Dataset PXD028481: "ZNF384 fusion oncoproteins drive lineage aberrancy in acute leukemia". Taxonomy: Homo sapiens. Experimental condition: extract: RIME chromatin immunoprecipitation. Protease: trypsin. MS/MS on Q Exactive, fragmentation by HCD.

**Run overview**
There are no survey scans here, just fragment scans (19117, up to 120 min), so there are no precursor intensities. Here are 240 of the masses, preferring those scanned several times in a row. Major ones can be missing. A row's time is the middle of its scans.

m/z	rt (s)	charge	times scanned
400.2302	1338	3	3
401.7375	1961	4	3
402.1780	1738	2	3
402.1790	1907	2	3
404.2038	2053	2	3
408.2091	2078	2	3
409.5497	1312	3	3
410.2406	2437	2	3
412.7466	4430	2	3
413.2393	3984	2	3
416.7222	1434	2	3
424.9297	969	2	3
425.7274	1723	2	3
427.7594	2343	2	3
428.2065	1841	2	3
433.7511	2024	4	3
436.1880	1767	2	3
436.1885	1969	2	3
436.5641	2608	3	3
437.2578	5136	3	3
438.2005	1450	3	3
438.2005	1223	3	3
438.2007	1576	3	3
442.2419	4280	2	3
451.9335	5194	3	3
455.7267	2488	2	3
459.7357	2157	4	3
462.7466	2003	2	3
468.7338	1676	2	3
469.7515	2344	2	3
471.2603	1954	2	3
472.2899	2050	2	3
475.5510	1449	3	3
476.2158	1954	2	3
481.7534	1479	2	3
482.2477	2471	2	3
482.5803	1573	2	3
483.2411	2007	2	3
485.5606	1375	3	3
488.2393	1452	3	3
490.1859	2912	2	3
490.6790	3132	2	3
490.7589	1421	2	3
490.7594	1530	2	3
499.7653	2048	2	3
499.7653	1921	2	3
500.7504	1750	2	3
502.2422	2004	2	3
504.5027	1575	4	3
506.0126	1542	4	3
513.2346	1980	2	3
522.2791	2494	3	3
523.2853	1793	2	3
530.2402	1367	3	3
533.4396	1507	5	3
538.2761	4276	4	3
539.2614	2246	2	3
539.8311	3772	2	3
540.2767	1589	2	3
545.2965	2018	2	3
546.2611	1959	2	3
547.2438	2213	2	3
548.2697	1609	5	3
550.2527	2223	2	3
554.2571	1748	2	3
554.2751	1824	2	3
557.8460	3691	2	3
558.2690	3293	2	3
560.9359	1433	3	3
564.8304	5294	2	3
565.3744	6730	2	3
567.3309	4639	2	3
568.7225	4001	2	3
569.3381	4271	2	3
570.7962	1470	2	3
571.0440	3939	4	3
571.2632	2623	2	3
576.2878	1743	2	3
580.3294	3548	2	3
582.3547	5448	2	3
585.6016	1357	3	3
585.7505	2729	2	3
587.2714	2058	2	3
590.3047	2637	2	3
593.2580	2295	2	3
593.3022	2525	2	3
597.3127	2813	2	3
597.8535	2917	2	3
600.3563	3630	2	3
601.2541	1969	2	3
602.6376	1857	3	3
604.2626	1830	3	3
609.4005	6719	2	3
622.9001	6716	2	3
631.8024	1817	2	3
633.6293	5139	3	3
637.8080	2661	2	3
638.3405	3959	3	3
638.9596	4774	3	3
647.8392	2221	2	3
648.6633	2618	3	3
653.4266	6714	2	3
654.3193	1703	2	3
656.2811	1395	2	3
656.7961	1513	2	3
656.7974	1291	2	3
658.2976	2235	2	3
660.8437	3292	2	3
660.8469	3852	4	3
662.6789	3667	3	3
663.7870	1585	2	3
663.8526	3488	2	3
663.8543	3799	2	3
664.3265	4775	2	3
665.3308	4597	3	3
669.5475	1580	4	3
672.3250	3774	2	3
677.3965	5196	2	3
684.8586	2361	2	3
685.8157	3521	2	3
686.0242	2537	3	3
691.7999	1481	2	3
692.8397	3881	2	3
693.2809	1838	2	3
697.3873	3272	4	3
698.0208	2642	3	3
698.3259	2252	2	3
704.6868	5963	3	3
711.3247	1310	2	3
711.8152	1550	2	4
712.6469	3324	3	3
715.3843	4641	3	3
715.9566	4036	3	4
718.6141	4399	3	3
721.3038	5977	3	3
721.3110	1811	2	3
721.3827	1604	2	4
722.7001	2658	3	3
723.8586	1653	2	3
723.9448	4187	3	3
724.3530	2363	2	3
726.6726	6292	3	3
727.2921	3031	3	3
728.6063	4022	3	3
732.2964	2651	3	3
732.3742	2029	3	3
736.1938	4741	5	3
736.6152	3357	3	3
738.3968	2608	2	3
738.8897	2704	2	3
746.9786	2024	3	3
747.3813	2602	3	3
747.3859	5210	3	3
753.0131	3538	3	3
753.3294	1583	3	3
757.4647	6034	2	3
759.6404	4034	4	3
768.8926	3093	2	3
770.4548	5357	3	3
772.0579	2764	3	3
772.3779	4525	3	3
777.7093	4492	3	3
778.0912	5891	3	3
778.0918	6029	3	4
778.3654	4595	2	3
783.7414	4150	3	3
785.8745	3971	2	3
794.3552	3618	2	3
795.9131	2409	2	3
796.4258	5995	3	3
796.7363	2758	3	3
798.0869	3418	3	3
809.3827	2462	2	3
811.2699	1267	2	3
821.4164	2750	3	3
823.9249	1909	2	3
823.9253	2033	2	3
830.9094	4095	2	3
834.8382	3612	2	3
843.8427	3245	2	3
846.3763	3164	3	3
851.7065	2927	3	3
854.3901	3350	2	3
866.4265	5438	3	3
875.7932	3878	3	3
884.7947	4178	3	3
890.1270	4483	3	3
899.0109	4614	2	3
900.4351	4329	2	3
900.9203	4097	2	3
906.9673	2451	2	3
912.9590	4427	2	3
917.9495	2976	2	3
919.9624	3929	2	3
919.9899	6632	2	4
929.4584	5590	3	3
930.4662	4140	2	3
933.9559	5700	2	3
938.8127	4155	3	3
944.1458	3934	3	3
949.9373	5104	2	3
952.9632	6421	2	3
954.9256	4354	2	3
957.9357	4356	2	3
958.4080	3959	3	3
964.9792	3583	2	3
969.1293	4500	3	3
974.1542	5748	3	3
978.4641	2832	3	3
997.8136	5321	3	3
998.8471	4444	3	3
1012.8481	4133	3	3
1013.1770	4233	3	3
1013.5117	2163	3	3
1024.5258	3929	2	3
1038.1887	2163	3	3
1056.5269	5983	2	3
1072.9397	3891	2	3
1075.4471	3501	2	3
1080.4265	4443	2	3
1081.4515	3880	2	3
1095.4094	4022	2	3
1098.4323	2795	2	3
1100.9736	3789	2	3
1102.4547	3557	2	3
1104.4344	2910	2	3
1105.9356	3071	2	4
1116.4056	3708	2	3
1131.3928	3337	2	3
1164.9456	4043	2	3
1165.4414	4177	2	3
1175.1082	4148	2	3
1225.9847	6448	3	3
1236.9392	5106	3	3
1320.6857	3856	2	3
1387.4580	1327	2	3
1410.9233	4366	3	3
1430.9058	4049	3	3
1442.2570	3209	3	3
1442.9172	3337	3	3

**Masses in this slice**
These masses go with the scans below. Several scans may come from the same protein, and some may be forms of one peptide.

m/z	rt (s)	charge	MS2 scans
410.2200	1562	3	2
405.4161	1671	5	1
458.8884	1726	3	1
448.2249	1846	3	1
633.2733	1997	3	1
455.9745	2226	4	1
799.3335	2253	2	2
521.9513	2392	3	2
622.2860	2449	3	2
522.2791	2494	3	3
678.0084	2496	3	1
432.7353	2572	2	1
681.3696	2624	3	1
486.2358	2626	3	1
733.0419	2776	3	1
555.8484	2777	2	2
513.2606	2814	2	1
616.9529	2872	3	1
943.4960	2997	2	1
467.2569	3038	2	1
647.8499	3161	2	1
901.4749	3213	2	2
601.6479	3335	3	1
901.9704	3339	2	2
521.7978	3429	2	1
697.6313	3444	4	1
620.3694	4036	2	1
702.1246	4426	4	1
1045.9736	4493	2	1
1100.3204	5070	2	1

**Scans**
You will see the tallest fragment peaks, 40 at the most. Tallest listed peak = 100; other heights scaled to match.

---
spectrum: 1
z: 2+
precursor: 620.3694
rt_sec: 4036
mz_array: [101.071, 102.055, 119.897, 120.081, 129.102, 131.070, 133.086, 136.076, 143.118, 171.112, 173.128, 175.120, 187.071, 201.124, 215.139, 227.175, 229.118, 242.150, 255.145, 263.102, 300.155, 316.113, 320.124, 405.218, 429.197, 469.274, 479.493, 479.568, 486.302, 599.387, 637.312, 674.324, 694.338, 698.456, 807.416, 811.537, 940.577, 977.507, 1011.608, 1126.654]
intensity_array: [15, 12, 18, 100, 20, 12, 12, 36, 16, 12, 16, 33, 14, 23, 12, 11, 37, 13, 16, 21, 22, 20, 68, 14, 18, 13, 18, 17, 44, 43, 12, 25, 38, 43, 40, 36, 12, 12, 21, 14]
Ion assignments: 175.120 is y1, 486.302 is y4, 599.387 is y5, 698.456 is y6, 811.537 is y7, 940.577 is y8, 1011.608 is y9, 1126.654 is y10, 229.118 is b2, 300.155 is b3, 429.197 is b4, 469.274 is y4-NH3, 201.124 is a2, 316.113 is int. DAE, 102.055 is immonium E
Suggested sequence: IDAELVLPTIR, 99%

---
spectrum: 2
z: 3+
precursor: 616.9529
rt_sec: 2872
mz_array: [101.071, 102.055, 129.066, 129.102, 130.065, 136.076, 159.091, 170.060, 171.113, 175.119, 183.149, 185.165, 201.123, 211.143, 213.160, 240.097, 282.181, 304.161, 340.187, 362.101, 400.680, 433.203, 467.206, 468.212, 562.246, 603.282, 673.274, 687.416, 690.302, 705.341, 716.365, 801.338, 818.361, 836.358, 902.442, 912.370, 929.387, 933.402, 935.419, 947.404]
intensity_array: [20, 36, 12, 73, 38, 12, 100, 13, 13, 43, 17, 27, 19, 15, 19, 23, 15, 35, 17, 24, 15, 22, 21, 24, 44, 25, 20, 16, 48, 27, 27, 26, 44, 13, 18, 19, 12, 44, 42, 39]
Ion assignments: 175.119 is y1, 304.161 is y2, 433.203 is y3, 562.246 is y4, 690.302 is y5, 818.361 is y6, 947.404 is y7, 603.282 is b5, 716.365 is b6, 902.442 is b7, 673.274 is y5-NH3, 801.338 is y6-NH3, 400.680 is y6-H2O^2, 929.387 is y7-H2O, 340.187 is b3-NH3, 362.101 is int. DMD, 101.071 is immonium Q, 102.055 is immonium E, 159.091 is immonium W
Suggested sequence: IKDMDLWEQQEEER, 98%

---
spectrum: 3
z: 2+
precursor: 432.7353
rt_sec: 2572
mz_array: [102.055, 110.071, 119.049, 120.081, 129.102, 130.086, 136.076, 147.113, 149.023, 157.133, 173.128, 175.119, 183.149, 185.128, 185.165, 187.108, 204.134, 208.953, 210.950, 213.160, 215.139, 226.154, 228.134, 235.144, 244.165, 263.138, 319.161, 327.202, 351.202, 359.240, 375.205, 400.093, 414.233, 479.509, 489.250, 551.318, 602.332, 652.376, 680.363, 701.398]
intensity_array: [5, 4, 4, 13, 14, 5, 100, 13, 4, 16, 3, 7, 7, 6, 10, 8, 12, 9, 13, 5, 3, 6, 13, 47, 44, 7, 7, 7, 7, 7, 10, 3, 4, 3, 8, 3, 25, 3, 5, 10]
Ion assignments: 147.113 is y1, 244.165 is y2, 375.205 is y3, 489.250 is y4, 602.332 is y5, 701.398 is y6, 351.202 is y6^2, 263.138 is b2, 129.102 is y1-H2O, 130.086 is y1-NH3, 226.154 is y2-H2O, 235.144 is a2, 185.165 is int. VI-CO, 213.160 is int. VI, 228.134 is int. IN, 327.202 is int. VIN, 136.076 is immonium Y
Suggested sequence: YVINMPK, 99%

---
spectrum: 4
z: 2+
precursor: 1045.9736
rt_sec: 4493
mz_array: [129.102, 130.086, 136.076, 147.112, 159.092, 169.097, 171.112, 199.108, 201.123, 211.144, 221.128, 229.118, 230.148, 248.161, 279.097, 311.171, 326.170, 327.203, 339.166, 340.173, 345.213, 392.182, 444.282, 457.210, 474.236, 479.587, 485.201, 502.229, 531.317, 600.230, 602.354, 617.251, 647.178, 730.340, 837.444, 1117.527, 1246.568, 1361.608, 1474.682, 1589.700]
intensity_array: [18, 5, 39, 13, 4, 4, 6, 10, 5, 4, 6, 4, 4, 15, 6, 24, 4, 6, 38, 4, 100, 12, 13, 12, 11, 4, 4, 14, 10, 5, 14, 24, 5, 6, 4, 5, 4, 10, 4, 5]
Ion assignments: 147.112 is y1, 248.161 is y2, 345.213 is y3, 444.282 is y4, 531.317 is y5, 602.354 is y6, 1117.527 is y11, 1246.568 is y12, 1361.608 is y13, 1474.682 is y14, 1589.700 is y15, 339.166 is b3, 502.229 is b4, 617.251 is b5, 730.340 is b6, 129.102 is y1-H2O, 130.086 is y1-NH3, 230.148 is y2-H2O, 327.203 is y3-H2O, 485.201 is b4-NH3, 600.230 is b5-NH3, 311.171 is a3, 474.236 is a4, 171.112 is int. GI, 199.108 is int. PT, 201.123 is int. DL-CO, 229.118 is int. DL, 279.097 is int. YD, 392.182 is int. LYD, 136.076 is immonium Y
Suggested sequence: (pyro)-QNLYDLDEDDDGIASVPTK, 99%

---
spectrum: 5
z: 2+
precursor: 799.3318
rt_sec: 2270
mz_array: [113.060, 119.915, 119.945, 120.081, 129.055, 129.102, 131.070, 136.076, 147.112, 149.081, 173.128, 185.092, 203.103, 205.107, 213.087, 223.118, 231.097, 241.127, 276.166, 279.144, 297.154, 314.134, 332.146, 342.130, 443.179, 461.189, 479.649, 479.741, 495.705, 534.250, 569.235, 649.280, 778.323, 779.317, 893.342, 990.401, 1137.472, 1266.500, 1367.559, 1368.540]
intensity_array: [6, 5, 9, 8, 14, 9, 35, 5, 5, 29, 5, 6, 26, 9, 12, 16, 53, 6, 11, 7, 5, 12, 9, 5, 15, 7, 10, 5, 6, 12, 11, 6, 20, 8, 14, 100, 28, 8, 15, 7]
Ion assignments: 276.166 is y2, 534.250 is y4, 649.280 is y5, 778.323 is y6, 893.342 is y7, 990.401 is y8, 495.705 is y8^2, 1137.472 is y9, 569.235 is y9^2, 1266.500 is y10, 1367.559 is y11, 231.097 is b2, 332.146 is b3, 461.189 is b4, 213.087 is b2-H2O, 314.134 is b3-H2O, 443.179 is b4-H2O, 203.103 is a2, 342.130 is int. PDE, 120.081 is immonium F
Suggested sequence: TETEFPDEDEETR, 99%

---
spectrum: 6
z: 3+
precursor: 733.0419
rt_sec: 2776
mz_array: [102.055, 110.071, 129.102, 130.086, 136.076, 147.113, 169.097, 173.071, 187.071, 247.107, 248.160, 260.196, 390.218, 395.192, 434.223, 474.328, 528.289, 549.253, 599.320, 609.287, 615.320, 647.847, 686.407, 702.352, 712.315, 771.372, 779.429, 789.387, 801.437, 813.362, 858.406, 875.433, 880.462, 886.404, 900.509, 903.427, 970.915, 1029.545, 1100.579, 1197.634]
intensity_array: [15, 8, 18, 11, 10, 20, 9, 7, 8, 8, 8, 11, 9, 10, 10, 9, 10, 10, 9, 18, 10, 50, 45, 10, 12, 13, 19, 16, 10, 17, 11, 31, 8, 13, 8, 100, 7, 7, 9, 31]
Ion assignments: 147.113 is y1, 260.196 is y2, 474.328 is y4, 686.407 is y6, 801.437 is y7, 900.509 is y8, 1029.545 is y9, 1100.579 is y10, 1197.634 is y11, 599.320 is y11^2, 647.847 is y12^2, 528.289 is b5, 615.320 is b6, 702.352 is b7, 789.387 is b8, 395.192 is b8^2, 903.427 is b9, 129.102 is y1-H2O, 130.086 is y1-NH3, 771.372 is b8-H2O, 886.404 is b9-NH3, 875.433 is a9, 169.097 is int. PA, 609.287 is int. PPAEVD, 102.055 is immonium E
Suggested sequence: RVNSASSSNPPAEVDPDTILK, 99%

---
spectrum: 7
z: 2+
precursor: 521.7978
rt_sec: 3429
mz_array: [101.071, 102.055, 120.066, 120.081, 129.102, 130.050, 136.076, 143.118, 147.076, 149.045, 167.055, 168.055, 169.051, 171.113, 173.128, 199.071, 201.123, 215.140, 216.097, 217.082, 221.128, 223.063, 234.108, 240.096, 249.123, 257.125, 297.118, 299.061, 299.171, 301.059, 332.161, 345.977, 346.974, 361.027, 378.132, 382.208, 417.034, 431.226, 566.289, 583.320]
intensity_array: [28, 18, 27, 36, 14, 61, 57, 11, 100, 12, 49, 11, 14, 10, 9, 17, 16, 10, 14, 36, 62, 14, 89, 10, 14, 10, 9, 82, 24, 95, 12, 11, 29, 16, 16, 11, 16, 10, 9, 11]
Ion assignments: 147.076 is y1, 234.108 is y2, 583.320 is b6, 130.050 is y1-NH3, 216.097 is y2-H2O, 217.082 is y2-NH3, 566.289 is b6-NH3, 129.102 is a2, 299.171 is int. GIQ, 101.071 is immonium Q
Suggested sequence: VGIQQGLLSQ, 75%

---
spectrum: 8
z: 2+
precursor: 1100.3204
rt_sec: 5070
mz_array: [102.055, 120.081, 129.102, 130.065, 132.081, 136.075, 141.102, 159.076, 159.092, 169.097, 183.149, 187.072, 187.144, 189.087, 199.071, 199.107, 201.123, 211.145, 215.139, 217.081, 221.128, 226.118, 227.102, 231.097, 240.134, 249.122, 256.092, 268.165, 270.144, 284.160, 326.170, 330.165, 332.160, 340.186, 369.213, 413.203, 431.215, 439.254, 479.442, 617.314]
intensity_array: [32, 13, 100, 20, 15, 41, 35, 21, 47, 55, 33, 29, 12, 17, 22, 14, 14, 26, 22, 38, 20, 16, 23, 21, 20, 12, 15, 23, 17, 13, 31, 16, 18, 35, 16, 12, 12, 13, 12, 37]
Ion assignments: none
Suggested sequence: not identified

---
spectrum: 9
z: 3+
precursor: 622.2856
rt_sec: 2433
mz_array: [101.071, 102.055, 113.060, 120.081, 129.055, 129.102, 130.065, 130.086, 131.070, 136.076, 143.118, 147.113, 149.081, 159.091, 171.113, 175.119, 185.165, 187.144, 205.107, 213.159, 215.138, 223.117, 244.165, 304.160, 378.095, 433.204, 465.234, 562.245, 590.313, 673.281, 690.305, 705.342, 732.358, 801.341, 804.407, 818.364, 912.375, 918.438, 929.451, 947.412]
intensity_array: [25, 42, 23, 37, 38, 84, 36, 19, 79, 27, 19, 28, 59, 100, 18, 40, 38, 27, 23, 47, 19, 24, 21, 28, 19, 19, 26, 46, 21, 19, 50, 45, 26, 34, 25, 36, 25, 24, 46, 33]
Against scan 2, this peptide measures about 16.00 Da heavier. Shared peaks include that scan's y1, y2, y3, y4, y5, y6 and y7. Moved by the same mass: scan 2's b6 to 732.358, b7 to 918.438.
Ion assignments: 175.119 is y1, 304.160 is y2, 433.204 is y3, 562.245 is y4, 690.305 is y5, 818.364 is y6, 947.412 is y7, 732.358 is b6, 918.438 is b7, 673.281 is y5-NH3, 801.341 is y6-NH3, 378.095 is int. DM(ox)D, 101.071 is immonium Q, 102.055 is immonium E, 159.091 is immonium W
Suggested sequence: IKDM(ox)DLWEQQEEER, 99%

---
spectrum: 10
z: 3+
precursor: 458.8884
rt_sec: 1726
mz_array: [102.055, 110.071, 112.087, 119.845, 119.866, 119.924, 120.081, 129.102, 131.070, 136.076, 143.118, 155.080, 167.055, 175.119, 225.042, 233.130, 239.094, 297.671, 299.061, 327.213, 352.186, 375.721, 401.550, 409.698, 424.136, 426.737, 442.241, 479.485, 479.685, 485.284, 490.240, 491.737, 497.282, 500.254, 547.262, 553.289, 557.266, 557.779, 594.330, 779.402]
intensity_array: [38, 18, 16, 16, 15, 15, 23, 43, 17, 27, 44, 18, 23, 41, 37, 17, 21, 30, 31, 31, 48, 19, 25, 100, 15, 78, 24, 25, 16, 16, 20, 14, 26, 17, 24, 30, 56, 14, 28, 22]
Ion assignments: 175.119 is y1, 490.240 is y3, 547.262 is y4, 352.186 is y5^2, 409.698 is y6^2, 327.213 is b3, 442.241 is b4, 557.266 is b5, 491.737 is b9^2, 112.087 is immonium R-NH3
Suggested sequence: RGLDDDRGPW(diox)R, 90%

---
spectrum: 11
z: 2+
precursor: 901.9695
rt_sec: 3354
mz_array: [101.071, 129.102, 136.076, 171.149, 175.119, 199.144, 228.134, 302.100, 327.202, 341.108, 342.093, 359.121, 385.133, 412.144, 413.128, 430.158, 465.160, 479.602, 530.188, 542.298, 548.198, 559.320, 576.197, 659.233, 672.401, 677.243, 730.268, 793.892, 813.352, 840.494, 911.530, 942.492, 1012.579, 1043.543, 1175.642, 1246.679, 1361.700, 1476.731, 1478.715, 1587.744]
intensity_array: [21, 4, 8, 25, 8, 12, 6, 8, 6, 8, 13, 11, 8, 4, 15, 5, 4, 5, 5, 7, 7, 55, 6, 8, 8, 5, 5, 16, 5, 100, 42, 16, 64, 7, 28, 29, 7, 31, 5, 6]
Ion assignments: 175.119 is y1, 559.320 is y5, 672.401 is y6, 840.494 is y8, 911.530 is y9, 1012.579 is y10, 1175.642 is y11, 1246.679 is y12, 1361.700 is y13, 1476.731 is y14, 199.144 is b2, 327.202 is b3, 542.298 is y5-NH3, 793.892 is y15-H2O^2, 171.149 is a2, 228.134 is int. VQ, 302.100 is int. N(deam)DA, 359.121 is int. QN(deam)D, 430.158 is int. QN(deam)DA, 465.160 is int. N(deam)DAY, 101.071 is immonium Q, 136.076 is immonium Y
Suggested sequence: VVQN(deam)DAYTAPALPSSIR, 99%

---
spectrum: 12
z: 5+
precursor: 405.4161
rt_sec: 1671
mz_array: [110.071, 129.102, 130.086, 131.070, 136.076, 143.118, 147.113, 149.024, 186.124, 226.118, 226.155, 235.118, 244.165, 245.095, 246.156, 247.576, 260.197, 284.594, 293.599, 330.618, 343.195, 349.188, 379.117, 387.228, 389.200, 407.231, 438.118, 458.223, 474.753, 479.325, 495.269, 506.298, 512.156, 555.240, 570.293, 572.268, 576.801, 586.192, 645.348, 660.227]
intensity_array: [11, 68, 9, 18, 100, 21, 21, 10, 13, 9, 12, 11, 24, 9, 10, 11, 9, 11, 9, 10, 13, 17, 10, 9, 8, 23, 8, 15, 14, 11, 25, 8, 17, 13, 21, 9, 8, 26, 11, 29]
Ion assignments: 147.113 is y1, 244.165 is y2, 645.348 is y6, 387.228 is y7^2, 495.269 is y9^2, 576.801 is y10^2, 129.102 is y1-H2O, 130.086 is y1-NH3, 226.155 is y2-H2O, 136.076 is immonium Y
Suggested sequence: TGKPM(ox)INLYTDKDTGKPK, 90%

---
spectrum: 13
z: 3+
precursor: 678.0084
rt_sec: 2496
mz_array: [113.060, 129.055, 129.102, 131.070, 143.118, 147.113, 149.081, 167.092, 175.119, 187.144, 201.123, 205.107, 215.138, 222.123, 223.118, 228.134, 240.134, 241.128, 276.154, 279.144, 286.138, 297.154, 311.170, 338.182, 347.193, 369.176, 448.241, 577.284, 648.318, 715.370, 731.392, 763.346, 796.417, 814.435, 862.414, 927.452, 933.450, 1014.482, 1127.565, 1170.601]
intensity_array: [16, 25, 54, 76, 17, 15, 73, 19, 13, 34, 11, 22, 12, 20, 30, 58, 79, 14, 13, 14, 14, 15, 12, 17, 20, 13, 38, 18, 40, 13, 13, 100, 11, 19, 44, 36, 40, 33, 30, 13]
Ion assignments: 147.113 is y1, 862.414 is y8, 933.450 is y9, 814.435 is b8, 1170.601 is b12, 129.102 is y1-H2O, 796.417 is b8-H2O, 577.284 is b12-NH3^2, 648.318 is b14-NH3^2
Suggested sequence: TAN(deam)PSKTIDLGAAAHYTGDK, 55%

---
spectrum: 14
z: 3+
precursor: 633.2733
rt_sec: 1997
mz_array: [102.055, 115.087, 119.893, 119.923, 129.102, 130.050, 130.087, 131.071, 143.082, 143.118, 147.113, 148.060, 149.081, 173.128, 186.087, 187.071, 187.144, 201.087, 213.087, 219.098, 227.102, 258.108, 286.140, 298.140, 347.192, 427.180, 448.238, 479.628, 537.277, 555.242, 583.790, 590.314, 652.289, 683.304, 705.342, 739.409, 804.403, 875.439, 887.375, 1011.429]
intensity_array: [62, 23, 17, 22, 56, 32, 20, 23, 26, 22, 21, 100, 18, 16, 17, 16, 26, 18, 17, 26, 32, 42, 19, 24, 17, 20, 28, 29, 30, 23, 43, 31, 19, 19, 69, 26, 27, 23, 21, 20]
Ion assignments: 148.060 is y1, 219.098 is y2, 887.375 is y9, 143.082 is b2, 258.108 is b3, 652.289 is b7, 1011.429 is b11, 130.050 is y1-H2O, 201.087 is y2-H2O, 115.087 is a2, 186.087 is int. GGA, 298.140 is int. PAE, 427.180 is int. PEAE, 555.242 is int. PEAEQ, 102.055 is immonium E
Suggested sequence: AADPPAENSSAPEAEQGGAE, 90%

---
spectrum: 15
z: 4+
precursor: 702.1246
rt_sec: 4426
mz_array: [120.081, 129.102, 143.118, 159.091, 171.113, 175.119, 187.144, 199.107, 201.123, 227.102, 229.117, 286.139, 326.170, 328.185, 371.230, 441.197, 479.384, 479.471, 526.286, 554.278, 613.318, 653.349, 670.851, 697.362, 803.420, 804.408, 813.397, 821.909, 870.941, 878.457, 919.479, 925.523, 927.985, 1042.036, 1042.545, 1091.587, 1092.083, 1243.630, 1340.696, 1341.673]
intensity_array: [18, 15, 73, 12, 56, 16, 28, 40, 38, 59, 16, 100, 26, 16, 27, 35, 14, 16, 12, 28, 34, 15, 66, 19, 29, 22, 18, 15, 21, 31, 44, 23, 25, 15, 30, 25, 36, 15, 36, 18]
Ion assignments: none
Suggested sequence: no confident match

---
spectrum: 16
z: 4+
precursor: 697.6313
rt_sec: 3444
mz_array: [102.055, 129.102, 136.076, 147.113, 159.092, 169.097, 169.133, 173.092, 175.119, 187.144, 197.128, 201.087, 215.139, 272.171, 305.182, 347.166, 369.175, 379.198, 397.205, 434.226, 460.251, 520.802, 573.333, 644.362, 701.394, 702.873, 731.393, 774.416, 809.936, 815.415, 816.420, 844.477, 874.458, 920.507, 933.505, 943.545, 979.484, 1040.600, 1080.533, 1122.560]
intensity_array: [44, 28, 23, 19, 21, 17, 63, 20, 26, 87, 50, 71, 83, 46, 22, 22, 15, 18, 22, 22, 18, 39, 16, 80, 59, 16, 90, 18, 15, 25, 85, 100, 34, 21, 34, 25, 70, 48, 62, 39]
Ion assignments: 147.113 is y1, 305.182 is y3, 434.226 is y4, 644.362 is y6, 731.393 is y7, 844.477 is y8, 943.545 is y9, 1040.600 is y10, 520.802 is y10^2, 215.139 is b2, 815.415 is b7, 774.416 is b14^2, 809.936 is b15^2, 874.458 is b16^2, 129.102 is y1-H2O, 197.128 is b2-H2O, 187.144 is a2, 169.097 is int. PA, 173.092 is int. AE-CO, 201.087 is int. AE, 369.175 is int. PAAE, 397.205 is int. AEPV, 102.055 is immonium E
Suggested sequence: TLVN(deam)KEEPPKELPAAEPVLSPLEGTK, 90%

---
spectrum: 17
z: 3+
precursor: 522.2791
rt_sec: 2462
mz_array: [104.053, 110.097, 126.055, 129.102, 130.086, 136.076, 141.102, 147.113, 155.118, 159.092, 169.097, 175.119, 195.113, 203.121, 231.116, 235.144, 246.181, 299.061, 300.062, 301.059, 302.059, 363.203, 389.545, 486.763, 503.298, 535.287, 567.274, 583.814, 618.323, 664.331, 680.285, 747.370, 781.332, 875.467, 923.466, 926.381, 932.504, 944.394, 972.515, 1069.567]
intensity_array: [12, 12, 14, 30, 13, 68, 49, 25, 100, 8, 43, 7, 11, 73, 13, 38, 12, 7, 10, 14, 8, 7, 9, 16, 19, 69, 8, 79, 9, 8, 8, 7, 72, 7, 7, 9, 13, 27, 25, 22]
Ion assignments: 147.113 is y1, 246.181 is y2, 503.298 is y4, 618.323 is y5, 747.370 is y6, 875.467 is y7, 972.515 is y8, 486.763 is y8^2, 1069.567 is y9, 535.287 is y9^2, 583.814 is y10^2, 231.116 is b2, 129.102 is y1-H2O, 130.086 is y1-NH3, 203.121 is a2, 141.102 is int. PA-CO, 169.097 is int. PA, 195.113 is int. PP, 363.203 is int. PAPP, 567.274 is int. PPKEN(deam), 664.331 is int. PPPKEN(deam), 104.053 is immonium M, 159.092 is immonium W
Suggested sequence: VMPAPPPKEN(deam)AWVK, 99%

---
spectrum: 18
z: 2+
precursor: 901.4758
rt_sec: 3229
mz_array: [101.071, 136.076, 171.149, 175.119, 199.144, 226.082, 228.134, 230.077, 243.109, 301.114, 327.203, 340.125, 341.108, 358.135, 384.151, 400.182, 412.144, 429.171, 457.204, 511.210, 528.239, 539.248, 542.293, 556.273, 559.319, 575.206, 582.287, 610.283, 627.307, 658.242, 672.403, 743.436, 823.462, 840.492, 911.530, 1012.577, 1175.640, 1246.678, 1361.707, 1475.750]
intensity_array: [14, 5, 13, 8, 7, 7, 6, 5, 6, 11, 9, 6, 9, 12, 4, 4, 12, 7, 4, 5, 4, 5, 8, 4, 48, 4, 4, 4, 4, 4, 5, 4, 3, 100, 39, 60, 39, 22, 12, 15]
Against scan 11, the neutral mass is about 0.99 Da lighter. Shared peaks include scan 11's y5, y6, y8, y9, y10, y11, y12 and y13. Shifted by that mass: scan 11's y14 to 1475.750.
Ion assignments: 175.119 is y1, 559.319 is y5, 672.403 is y6, 743.436 is y7, 840.492 is y8, 911.530 is y9, 1012.577 is y10, 1175.640 is y11, 1246.678 is y12, 1361.707 is y13, 1475.750 is y14, 199.144 is b2, 327.203 is b3, 556.273 is b5, 627.307 is b6, 542.293 is y5-NH3, 823.462 is y8-NH3, 539.248 is b5-NH3, 610.283 is b6-NH3, 171.149 is a2, 228.134 is int. VQ, 230.077 is int. ND, 243.109 is int. QN, 301.114 is int. NDA, 358.135 is int. QND, 429.171 is int. QNDA, 457.204 is int. VQND, 101.071 is immonium Q, 136.076 is immonium Y
Suggested sequence: VVQNDAYTAPALPSSIR, 99%

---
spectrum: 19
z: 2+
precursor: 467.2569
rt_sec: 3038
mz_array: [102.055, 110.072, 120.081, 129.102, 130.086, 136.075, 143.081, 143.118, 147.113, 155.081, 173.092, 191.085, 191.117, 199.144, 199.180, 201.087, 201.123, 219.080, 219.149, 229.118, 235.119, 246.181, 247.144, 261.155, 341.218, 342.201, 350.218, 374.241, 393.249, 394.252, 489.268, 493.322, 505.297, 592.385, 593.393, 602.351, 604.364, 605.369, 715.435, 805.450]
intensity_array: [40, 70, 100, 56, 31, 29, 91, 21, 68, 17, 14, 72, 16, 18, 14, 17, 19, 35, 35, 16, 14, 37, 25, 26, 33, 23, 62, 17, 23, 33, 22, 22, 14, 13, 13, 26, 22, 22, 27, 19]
Ion assignments: 147.113 is y1, 261.155 is y2, 374.241 is y3, 489.268 is y4, 602.351 is y5, 715.435 is y6, 219.080 is b2, 129.102 is y1-H2O, 130.086 is y1-NH3, 191.085 is a2, 342.201 is int. LLD
Suggested sequence: SMLLDLNK, 99%

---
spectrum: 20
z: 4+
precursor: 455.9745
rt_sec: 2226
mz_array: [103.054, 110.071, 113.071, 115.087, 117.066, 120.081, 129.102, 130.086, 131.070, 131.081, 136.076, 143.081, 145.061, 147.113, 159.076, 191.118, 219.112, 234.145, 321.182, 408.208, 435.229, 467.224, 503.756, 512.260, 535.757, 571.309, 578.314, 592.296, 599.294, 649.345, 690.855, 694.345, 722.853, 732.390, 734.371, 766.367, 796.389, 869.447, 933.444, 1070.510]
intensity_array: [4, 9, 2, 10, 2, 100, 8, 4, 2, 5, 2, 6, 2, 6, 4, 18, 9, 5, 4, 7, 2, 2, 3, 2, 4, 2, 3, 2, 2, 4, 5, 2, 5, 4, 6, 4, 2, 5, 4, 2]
Ion assignments: 147.113 is y1, 234.145 is y2, 321.182 is y3, 408.208 is y4, 578.314 is y6, 649.345 is y7, 796.389 is y8, 933.444 is y9, 467.224 is y9^2, 1070.510 is y10, 535.757 is y10^2, 592.296 is y11^2, 694.345 is y13^2, 722.853 is y14^2, 766.367 is y15^2, 219.112 is b2, 129.102 is y1-H2O, 130.086 is y1-NH3, 732.390 is y8-CH4SO, 869.447 is y9-CH4SO, 435.229 is y9-CH4SO^2, 503.756 is y10-CH4SO^2, 690.855 is y14-CH4SO^2, 734.371 is y15-CH4SO^2, 191.118 is a2, 115.087 is int. AA-CO, 117.066 is int. SG-CO, 131.081 is int. AS-CO, 143.081 is int. AA, 145.061 is int. SG, 159.076 is int. AS, 110.071 is immonium H, 120.081 is immonium F
Suggested sequence: FAASGGFLHHM(ox)AGLSSSK, 99%

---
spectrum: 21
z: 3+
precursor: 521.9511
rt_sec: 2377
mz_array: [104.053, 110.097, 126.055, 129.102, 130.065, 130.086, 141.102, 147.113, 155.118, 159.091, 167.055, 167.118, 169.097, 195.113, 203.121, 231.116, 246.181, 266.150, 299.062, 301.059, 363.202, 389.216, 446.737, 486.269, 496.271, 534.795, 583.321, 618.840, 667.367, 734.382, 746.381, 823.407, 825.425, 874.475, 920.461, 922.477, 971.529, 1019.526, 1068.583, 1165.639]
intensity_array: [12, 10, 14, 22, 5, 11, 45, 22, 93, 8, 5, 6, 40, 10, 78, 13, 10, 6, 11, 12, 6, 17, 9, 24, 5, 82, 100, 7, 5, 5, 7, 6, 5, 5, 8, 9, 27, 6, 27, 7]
Against scan 17, the neutral mass is about 0.98 Da lighter. The peaks in common include that scan's b2, y1 and y2. Moved by the same mass, divided by the ion's charge: that scan's y6 to 746.381, y7 to 874.475, y8 to 971.529, y8^2 to 486.269, y9 to 1068.583.
Ion assignments: 147.113 is y1, 246.181 is y2, 746.381 is y6, 874.475 is y7, 971.529 is y8, 486.269 is y8^2, 1068.583 is y9, 534.795 is y9^2, 1165.639 is y10, 583.321 is y10^2, 618.840 is y11^2, 667.367 is y12^2, 231.116 is b2, 129.102 is y1-H2O, 130.086 is y1-NH3, 203.121 is a2, 141.102 is int. PA-CO, 167.118 is int. PP-CO, 169.097 is int. PA, 195.113 is int. PP, 266.150 is int. PAP, 363.202 is int. PAPP, 104.053 is immonium M, 159.091 is immonium W
Suggested sequence: VMPAPPPKENAWVK, 99%

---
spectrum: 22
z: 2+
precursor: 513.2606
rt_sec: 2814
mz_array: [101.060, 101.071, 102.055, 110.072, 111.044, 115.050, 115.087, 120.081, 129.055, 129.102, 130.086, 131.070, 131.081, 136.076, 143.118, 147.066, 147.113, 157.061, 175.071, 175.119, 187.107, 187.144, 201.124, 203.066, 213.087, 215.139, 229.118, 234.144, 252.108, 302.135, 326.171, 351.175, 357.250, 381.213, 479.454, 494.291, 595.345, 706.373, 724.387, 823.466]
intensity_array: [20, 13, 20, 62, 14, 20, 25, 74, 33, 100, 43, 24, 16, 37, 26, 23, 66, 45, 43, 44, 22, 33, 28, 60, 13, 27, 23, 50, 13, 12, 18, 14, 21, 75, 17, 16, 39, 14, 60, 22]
Ion assignments: 147.113 is y1, 234.144 is y2, 381.213 is y3, 494.291 is y4, 595.345 is y5, 724.387 is y6, 203.066 is b2, 302.135 is b3, 129.102 is y1-H2O, 130.086 is y1-NH3, 706.373 is y6-H2O, 175.071 is a2, 187.144 is int. TI-CO, 201.124 is int. VE-CO, 215.139 is int. TI, 229.118 is int. VE, 102.055 is immonium E, 120.081 is immonium F
Suggested sequence: SDVETIFSK, 99%

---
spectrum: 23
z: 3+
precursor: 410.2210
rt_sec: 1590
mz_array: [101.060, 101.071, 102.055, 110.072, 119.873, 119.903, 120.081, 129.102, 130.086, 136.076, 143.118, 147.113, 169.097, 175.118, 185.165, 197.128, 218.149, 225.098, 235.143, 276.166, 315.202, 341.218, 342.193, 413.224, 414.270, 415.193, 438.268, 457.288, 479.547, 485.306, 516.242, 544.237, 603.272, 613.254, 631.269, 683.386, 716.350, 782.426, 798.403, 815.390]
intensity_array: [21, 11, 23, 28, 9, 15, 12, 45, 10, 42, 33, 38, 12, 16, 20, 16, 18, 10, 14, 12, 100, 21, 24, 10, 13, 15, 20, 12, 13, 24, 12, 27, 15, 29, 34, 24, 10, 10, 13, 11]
Ion assignments: 147.113 is y1, 218.149 is y2, 315.202 is y3, 414.270 is y4, 485.306 is y5, 415.193 is b3, 544.237 is b4, 631.269 is b5, 815.390 is b7, 129.102 is y1-H2O, 130.086 is y1-NH3, 613.254 is b5-H2O, 516.242 is a4, 603.272 is a5, 102.055 is immonium E
Suggested sequence: REEESLAVPAK, 99%

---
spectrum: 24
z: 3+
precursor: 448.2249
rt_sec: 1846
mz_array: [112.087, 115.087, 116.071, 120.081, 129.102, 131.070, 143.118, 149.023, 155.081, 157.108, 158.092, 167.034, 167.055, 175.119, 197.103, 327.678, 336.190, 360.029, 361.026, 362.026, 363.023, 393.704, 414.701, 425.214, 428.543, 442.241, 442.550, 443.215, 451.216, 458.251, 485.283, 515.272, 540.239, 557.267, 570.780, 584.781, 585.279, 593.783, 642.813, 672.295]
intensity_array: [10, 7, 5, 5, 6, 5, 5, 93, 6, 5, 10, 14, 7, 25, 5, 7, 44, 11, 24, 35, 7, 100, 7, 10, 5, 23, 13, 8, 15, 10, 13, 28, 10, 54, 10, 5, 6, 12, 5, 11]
Relative to scan 10, this peptide measures about 31.99 Da lighter. The peaks in common include that scan's b4, b5 and y1. Moved by the same mass, divided by the ion's charge: that scan's y3 to 458.251, y4 to 515.272, y5^2 to 336.190, y6^2 to 393.704.
Ion assignments: 175.119 is y1, 458.251 is y3, 515.272 is y4, 336.190 is y5^2, 393.704 is y6^2, 451.216 is y7^2, 593.783 is y10^2, 442.241 is b4, 557.267 is b5, 672.295 is b6, 414.701 is b7^2, 443.215 is b8^2, 584.781 is b10^2, 157.108 is y1-H2O, 158.092 is y1-NH3, 327.678 is y5-NH3^2, 197.103 is b2-NH3, 425.214 is b4-NH3, 540.239 is b5-NH3, 442.550 is precursor-NH3^3, 155.081 is int. GP, 112.087 is immonium R-NH3, 585.279 is b10^2 iso1
Suggested sequence: RGLDDDRGPWR, 99%

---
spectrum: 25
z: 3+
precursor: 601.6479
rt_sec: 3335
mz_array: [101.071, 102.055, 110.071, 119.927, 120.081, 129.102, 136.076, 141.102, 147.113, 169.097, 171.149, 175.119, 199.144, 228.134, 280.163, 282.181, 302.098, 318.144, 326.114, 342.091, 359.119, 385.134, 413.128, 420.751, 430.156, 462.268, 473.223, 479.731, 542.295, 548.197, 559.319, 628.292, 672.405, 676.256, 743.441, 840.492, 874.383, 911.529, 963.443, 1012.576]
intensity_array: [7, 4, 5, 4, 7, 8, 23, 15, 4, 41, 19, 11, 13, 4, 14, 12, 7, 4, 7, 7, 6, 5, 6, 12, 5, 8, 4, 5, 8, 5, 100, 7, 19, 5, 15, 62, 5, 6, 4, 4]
The same neutral mass as scan 11, at another charge and at about the same time. The peaks in common include that scan's b2, y1, y5, y6, y8, y9 and y10.
Ion assignments: 175.119 is y1, 462.268 is y4, 559.319 is y5, 280.163 is y5^2, 672.405 is y6, 743.441 is y7, 840.492 is y8, 420.751 is y8^2, 911.529 is y9, 1012.576 is y10, 199.144 is b2, 628.292 is b6, 963.443 is b9, 542.295 is y5-NH3, 171.149 is a2, 141.102 is int. AP-CO, 169.097 is int. AP, 228.134 is int. VQ, 282.181 is int. PAL, 302.098 is int. N(deam)DA, 359.119 is int. QN(deam)D, 430.156 is int. QN(deam)DA, 101.071 is immonium Q, 136.076 is immonium Y
Suggested sequence: VVQN(deam)DAYTAPALPSSIR, 85%; else VVQ(deam)NDAYTAPALPSSIR, 10%

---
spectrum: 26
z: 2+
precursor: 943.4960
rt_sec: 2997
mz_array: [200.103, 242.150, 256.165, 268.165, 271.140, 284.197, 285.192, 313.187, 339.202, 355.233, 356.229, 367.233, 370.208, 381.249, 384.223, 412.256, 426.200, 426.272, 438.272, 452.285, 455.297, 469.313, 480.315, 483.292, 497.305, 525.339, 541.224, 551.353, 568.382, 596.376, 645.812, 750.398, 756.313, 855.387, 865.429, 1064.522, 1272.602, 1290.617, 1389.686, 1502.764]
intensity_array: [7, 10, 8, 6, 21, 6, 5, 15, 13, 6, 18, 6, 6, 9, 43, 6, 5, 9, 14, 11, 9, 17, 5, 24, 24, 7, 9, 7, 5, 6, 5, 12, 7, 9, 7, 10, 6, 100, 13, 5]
Ion assignments: 750.398 is y7, 865.429 is y8, 1064.522 is y10, 1290.617 is y12, 645.812 is y12^2, 1389.686 is y13, 1502.764 is y14, 242.150 is b3, 313.187 is b4, 384.223 is b5, 497.305 is b6, 596.376 is b7, 1272.602 is y12-H2O, 285.192 is a4, 356.229 is a5, 469.313 is a6, 568.382 is a7, 200.103 is int. AQ, 256.165 is int. AAL, 271.140 is int. GAAA, 284.197 is int. ALV, 355.233 is int. AALV, 381.249 is int. ALVP, 426.200 is int. PEAQ, 541.224 is int. PEAQD
Suggested sequence: LGAAALVPEAQDSQVTSTK, 90%

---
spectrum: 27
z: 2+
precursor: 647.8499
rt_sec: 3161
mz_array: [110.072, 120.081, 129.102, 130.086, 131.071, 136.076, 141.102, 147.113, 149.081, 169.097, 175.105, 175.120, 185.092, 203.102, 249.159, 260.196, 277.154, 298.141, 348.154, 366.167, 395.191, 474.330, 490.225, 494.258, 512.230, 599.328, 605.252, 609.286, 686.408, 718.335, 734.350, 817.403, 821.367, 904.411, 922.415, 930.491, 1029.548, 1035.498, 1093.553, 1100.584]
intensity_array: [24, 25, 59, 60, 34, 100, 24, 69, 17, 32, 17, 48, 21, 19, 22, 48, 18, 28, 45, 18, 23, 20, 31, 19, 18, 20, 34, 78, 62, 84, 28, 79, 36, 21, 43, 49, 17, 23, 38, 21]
Against scan 6, this peptide measures about 902.42 Da lighter. Recurring here: that scan's y1, y2, y4, y6, y9, y10 and y11^2.
Ion assignments: 147.113 is y1, 260.196 is y2, 474.330 is y4, 686.408 is y6, 1029.548 is y9, 1100.584 is y10, 599.328 is y11^2, 395.191 is b4, 494.258 is b5, 609.286 is b6, 821.367 is b8, 922.415 is b9, 1035.498 is b10, 129.102 is y1-H2O, 130.086 is y1-NH3, 904.411 is b9-H2O, 298.141 is int. PAE
Suggested sequence: PPAEVDPDTILK, 99%

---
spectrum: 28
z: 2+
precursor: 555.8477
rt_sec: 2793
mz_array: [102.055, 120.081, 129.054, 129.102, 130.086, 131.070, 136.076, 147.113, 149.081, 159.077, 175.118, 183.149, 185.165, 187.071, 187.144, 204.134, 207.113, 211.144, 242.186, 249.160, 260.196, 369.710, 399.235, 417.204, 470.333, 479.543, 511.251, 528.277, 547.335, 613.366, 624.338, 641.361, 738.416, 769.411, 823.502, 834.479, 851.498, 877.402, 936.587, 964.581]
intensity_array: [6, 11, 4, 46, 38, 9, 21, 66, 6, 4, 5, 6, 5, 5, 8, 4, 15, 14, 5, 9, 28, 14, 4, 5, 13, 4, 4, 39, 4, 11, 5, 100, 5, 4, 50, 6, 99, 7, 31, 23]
Ion assignments: 147.113 is y1, 260.196 is y2, 470.333 is y4, 399.235 is b3, 528.277 is b4, 641.361 is b5, 738.416 is b6, 369.710 is b6^2, 851.498 is b7, 964.581 is b8, 129.102 is y1-H2O, 130.086 is y1-NH3, 242.186 is y2-H2O, 511.251 is b4-NH3, 624.338 is b5-NH3, 834.479 is b7-NH3, 613.366 is a5, 823.502 is a7, 936.587 is a8, 547.335 is precursor-NH3^2, 183.149 is int. IP-CO, 211.144 is int. IP, 102.055 is immonium E
Suggested sequence: RLEEIPLIK, 99%

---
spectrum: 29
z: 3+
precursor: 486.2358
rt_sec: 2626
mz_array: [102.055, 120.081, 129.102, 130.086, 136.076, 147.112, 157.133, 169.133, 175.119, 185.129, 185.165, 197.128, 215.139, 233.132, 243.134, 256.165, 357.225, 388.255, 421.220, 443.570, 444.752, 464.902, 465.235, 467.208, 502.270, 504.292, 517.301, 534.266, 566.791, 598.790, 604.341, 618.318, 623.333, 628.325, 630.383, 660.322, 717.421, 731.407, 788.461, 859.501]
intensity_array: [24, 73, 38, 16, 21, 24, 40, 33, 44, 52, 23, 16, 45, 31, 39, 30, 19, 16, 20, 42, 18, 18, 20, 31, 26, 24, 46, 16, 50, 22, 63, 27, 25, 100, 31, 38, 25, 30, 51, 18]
Ion assignments: 175.119 is y1, 421.220 is y3, 534.266 is y8^2, 598.790 is y9^2, 357.225 is y3-CH4SO, 504.292 is y4-CH4SO, 502.270 is y8-CH4SO^2, 566.791 is y9-CH4SO^2, 197.128 is b2-CH4SO, 233.132 is a2, 464.902 is precursor-CH4SO^3, 102.055 is immonium E, 120.081 is immonium F, 465.235 is precursor-CH4SO^3 iso1
Suggested sequence: M(ox)LEDRDLFVM(ox)R, 90%

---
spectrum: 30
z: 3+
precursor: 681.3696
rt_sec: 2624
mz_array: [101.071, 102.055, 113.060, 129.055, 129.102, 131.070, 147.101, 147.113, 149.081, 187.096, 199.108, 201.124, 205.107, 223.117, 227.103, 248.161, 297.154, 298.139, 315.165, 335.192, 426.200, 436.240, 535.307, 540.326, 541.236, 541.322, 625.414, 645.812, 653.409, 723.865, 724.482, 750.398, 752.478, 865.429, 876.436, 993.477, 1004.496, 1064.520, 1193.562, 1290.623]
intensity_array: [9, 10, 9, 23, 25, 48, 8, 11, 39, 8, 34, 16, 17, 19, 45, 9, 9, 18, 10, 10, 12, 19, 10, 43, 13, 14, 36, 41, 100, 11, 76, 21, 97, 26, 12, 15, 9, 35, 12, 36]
Compared with scan 26, this peptide measures about 156.11 Da heavier. The peaks in common include that scan's y7, y8, y10, y12 and y12^2. Shifted by that mass: scan 26's b5 to 540.326 (b6 here), b6 to 653.409 (b7 here), b7 to 752.478 (b8 here).
Ion assignments: 147.113 is y1, 248.161 is y2, 335.192 is y3, 436.240 is y4, 535.307 is y5, 750.398 is y7, 865.429 is y8, 993.477 is y9, 1064.520 is y10, 1193.562 is y11, 1290.623 is y12, 645.812 is y12^2, 540.326 is b6, 653.409 is b7, 752.478 is b8, 129.102 is y1-H2O, 625.414 is a7, 724.482 is a8, 199.108 is int. PE-CO, 201.124 is int. VT, 227.103 is int. PE, 297.154 is int. SQV-H2O, 298.139 is int. PEA, 315.165 is int. SQV, 426.200 is int. PEAQ, 101.071 is immonium Q, 102.055 is immonium E
Suggested sequence: RLGAAALVPEAQDSQVTSTK, 99%

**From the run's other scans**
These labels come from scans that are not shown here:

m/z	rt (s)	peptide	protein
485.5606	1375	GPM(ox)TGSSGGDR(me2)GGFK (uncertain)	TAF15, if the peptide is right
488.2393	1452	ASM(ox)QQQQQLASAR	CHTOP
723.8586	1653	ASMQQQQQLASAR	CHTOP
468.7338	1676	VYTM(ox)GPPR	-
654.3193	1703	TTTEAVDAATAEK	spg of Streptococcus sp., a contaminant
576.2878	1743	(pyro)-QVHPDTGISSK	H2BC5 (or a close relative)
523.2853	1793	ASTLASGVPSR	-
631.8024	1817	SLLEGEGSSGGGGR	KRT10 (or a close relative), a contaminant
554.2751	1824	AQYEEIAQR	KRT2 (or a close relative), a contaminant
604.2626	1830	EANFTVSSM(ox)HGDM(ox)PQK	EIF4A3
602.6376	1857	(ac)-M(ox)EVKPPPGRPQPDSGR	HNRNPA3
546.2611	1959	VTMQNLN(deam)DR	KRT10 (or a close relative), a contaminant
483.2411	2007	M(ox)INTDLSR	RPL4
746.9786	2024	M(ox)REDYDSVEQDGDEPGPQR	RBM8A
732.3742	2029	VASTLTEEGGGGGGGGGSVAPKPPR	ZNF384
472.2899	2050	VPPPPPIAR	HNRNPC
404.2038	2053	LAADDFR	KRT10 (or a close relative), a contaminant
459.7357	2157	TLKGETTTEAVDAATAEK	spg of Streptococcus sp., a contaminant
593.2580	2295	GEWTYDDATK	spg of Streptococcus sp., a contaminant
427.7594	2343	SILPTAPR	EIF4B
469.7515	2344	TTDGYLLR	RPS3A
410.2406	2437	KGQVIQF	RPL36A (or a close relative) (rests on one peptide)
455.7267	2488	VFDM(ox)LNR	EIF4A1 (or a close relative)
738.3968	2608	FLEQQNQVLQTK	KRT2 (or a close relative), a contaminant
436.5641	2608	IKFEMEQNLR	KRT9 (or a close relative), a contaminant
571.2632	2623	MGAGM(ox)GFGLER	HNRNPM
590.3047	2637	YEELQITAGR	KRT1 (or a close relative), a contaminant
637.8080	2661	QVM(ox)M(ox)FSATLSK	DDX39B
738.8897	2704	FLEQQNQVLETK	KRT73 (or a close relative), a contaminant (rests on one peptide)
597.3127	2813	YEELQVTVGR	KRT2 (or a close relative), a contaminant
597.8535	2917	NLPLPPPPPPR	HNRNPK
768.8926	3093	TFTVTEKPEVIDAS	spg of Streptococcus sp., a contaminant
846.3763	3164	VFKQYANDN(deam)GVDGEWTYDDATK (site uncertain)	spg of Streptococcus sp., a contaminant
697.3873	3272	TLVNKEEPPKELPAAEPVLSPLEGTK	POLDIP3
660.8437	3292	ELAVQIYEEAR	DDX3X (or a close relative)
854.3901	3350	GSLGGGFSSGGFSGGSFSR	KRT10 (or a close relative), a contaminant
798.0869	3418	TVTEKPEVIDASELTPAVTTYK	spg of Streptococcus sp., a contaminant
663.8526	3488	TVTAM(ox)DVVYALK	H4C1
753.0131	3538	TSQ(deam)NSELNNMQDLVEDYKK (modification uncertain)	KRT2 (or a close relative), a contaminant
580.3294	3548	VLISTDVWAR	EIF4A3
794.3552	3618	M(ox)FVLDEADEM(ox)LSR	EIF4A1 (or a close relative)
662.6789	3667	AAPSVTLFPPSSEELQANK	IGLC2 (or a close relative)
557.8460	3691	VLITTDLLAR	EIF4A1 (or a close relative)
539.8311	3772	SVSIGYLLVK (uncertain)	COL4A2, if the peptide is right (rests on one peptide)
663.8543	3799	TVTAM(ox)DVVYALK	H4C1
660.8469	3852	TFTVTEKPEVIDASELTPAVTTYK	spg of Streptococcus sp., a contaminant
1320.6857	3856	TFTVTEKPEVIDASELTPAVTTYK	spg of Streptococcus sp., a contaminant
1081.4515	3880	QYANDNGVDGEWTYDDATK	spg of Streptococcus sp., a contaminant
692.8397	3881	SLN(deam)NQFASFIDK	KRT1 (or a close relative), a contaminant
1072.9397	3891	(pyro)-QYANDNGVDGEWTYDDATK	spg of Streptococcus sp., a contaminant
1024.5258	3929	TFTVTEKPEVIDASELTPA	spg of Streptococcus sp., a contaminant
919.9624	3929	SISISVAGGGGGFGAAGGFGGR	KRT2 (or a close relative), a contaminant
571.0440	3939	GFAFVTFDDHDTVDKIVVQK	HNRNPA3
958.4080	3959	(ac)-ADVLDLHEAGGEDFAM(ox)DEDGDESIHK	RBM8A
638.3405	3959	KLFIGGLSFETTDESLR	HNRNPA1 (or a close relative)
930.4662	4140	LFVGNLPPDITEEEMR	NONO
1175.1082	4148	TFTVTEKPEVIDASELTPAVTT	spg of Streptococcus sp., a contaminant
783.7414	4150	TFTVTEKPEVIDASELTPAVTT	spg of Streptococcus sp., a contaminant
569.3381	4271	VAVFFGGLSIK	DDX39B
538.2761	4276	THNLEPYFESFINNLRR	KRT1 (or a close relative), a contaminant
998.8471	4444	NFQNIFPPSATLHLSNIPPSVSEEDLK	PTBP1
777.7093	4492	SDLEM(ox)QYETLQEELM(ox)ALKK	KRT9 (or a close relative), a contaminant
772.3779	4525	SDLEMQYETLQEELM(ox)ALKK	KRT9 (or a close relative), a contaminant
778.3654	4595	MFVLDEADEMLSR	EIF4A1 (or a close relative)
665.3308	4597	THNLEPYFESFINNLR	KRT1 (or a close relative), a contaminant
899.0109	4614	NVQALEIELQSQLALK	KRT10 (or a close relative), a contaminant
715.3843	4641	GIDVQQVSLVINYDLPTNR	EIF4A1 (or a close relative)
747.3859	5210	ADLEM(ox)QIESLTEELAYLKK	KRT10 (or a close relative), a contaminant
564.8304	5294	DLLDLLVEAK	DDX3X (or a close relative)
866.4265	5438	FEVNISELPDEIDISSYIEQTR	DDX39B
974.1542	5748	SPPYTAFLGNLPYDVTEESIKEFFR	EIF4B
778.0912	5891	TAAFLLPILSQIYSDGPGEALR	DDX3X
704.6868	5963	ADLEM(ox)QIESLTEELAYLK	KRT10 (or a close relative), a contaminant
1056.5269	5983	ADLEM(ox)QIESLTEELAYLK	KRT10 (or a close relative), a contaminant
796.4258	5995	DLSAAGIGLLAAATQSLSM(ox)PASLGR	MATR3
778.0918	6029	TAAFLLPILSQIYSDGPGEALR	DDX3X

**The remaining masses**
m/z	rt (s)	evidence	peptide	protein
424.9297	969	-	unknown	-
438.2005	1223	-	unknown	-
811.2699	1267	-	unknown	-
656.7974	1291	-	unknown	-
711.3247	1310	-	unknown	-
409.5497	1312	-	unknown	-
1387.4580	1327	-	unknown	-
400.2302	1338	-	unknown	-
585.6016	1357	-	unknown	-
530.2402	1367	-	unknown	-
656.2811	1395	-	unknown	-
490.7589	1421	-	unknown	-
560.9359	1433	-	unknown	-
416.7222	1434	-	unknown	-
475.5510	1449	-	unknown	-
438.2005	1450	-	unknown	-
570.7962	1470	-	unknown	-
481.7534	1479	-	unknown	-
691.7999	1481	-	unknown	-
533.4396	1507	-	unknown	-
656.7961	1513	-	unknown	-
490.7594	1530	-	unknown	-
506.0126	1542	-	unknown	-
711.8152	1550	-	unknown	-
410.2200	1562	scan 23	REEESLAVPAK	C19orf47
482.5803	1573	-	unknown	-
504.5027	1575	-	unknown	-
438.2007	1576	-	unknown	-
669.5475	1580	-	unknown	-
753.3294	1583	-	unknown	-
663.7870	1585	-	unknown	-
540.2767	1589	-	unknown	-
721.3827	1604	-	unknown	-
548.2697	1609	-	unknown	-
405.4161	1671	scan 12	TGKPM(ox)INLYTDKDTGKPK	TAF15
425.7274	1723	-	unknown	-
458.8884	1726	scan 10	RGLDDDRGPW(diox)R	EIF3A
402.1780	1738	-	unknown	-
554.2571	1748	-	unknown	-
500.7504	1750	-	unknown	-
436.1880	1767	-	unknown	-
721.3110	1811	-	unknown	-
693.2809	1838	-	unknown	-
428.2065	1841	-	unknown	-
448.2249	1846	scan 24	RGLDDDRGPWR	EIF3A
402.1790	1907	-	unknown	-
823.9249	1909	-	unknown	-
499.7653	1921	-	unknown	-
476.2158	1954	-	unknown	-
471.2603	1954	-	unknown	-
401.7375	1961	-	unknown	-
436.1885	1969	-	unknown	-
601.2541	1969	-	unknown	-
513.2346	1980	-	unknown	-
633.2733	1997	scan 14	AADPPAENSSAPEAEQGGAE	YBX1
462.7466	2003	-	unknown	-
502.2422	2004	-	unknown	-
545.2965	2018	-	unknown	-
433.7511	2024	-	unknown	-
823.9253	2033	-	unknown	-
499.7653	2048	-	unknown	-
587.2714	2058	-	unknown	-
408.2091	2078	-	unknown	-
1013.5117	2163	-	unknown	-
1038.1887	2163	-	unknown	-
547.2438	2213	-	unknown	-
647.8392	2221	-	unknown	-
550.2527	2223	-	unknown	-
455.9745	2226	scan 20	FAASGGFLHHM(ox)AGLSSSK	POLDIP3
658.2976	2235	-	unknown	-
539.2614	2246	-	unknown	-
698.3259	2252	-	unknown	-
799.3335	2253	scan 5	TETEFPDEDEETR	RBM33
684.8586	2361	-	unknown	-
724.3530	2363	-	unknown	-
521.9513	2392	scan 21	VMPAPPPKENAWVK	EIF4B
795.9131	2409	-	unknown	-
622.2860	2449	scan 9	IKDM(ox)DLWEQQEEER	EIF3A
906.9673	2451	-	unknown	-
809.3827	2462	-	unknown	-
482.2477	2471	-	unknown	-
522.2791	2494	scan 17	VMPAPPPKEN(deam)AWVK	EIF4B
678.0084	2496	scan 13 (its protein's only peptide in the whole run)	TAN(deam)PSKTIDLGAAAHYTGDK (uncertain)	CLINT1, if the peptide is right (rests on one peptide)
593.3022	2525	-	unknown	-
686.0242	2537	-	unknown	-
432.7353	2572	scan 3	YVINMPK	C19orf47
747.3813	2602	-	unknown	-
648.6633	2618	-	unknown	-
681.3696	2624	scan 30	RLGAAALVPEAQDSQVTSTK	C19orf47
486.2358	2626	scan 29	M(ox)LEDRDLFVM(ox)R	EIF3A
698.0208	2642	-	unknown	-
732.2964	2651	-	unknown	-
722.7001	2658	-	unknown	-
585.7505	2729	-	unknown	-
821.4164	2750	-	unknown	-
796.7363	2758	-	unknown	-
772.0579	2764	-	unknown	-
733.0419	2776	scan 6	RVNSASSSNPPAEVDPDTILK	POLDIP3
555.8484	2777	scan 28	RLEEIPLIK	EIF3A
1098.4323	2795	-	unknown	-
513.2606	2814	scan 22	SDVETIFSK	RALY
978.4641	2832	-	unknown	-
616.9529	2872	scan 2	IKDMDLWEQQEEER	EIF3A
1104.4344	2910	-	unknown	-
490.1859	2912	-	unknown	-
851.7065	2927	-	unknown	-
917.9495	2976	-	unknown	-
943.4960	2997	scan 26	LGAAALVPEAQDSQVTSTK	C19orf47
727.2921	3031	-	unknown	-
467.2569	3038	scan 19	SMLLDLNK	C19orf47
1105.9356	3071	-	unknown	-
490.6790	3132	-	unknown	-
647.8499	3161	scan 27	PPAEVDPDTILK	POLDIP3
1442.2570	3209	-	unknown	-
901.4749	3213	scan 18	VVQNDAYTAPALPSSIR	POLDIP3
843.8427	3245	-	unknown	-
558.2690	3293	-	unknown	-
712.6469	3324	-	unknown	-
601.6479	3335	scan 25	VVQN(deam)DAYTAPALPSSIR (site uncertain)	POLDIP3
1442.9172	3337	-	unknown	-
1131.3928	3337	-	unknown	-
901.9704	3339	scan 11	VVQN(deam)DAYTAPALPSSIR	POLDIP3
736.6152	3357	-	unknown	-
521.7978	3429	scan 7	VGIQQGLLSQ (uncertain)	POLDIP3, if the peptide is right
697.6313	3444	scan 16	TLVN(deam)KEEPPKELPAAEPVLSPLEGTK	POLDIP3
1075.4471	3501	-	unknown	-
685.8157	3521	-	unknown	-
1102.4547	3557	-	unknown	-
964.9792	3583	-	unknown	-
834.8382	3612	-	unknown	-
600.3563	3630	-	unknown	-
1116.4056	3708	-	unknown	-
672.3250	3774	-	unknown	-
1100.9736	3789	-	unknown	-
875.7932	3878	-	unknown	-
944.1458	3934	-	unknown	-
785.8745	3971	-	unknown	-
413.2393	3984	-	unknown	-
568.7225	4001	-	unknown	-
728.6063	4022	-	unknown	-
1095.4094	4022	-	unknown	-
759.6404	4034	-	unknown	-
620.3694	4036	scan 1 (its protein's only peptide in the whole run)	IDAELVLPTIR	TOP3B (rests on one peptide)
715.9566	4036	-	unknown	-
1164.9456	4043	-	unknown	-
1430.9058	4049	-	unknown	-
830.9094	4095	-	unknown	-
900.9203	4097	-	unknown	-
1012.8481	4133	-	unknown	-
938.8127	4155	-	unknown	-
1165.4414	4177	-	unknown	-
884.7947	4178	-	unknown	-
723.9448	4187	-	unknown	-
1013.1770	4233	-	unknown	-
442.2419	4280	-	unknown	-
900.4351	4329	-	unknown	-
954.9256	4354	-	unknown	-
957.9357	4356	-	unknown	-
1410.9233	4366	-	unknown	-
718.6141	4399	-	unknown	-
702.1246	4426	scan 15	unknown	-
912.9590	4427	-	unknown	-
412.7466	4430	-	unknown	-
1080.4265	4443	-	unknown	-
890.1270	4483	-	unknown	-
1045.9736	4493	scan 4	(pyro)-QNLYDLDEDDDGIASVPTK	POLDIP3
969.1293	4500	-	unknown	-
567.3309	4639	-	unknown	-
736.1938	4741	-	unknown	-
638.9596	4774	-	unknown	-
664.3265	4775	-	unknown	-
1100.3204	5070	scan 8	unknown	-
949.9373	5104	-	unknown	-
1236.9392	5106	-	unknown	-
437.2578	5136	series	likely a PEG-type polymer or detergent, one of a series with steps of C2H4O	-
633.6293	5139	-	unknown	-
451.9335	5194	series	likely a PEG-type polymer or detergent, one of a series with steps of C2H4O	-
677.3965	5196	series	likely a PEG-type polymer or detergent, one of a series with steps of C2H4O	-
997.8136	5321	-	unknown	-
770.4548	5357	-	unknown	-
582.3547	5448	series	likely a PEG-type polymer or detergent, one of a series with steps of C2H4O	-
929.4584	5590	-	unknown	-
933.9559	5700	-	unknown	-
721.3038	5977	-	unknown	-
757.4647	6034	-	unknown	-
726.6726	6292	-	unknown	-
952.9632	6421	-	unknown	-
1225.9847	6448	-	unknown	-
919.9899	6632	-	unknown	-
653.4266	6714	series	likely a PEG-type polymer or detergent, one of a series with steps of C2H4O	-
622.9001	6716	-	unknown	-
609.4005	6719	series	likely a PEG-type polymer or detergent, one of a series with steps of C2H4O	-
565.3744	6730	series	likely a PEG-type polymer or detergent, one of a series with steps of C2H4O	-

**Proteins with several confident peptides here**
- Scans 2, 9, 10, 24, 28 and 29: 4 peptides of Eukaryotic translation initiation factor 3 subunit A (EIF3A, Q14152). These scans cover residues 703-711, 719-732, 753-763 and 1111-1121 of its 1382 residues.
- Scans 3, 19, 23, 26 and 30: 5 peptides of Uncharacterized protein C19orf47 (C19orf47, Q8N9M1). These scans cover residues 77-84, 189-199, 211-217 and 355-374 of its 422 residues.
- Scans 4, 6, 11, 16, 18, 20, 25 and 27: 6 peptides of Polymerase delta-interacting protein 3 (POLDIP3, Q9BY77). These scans cover residues 179-197, 201-218, 230-246, 256-281 and 380-400 of its 421 residues. Scan 7 may belong here too.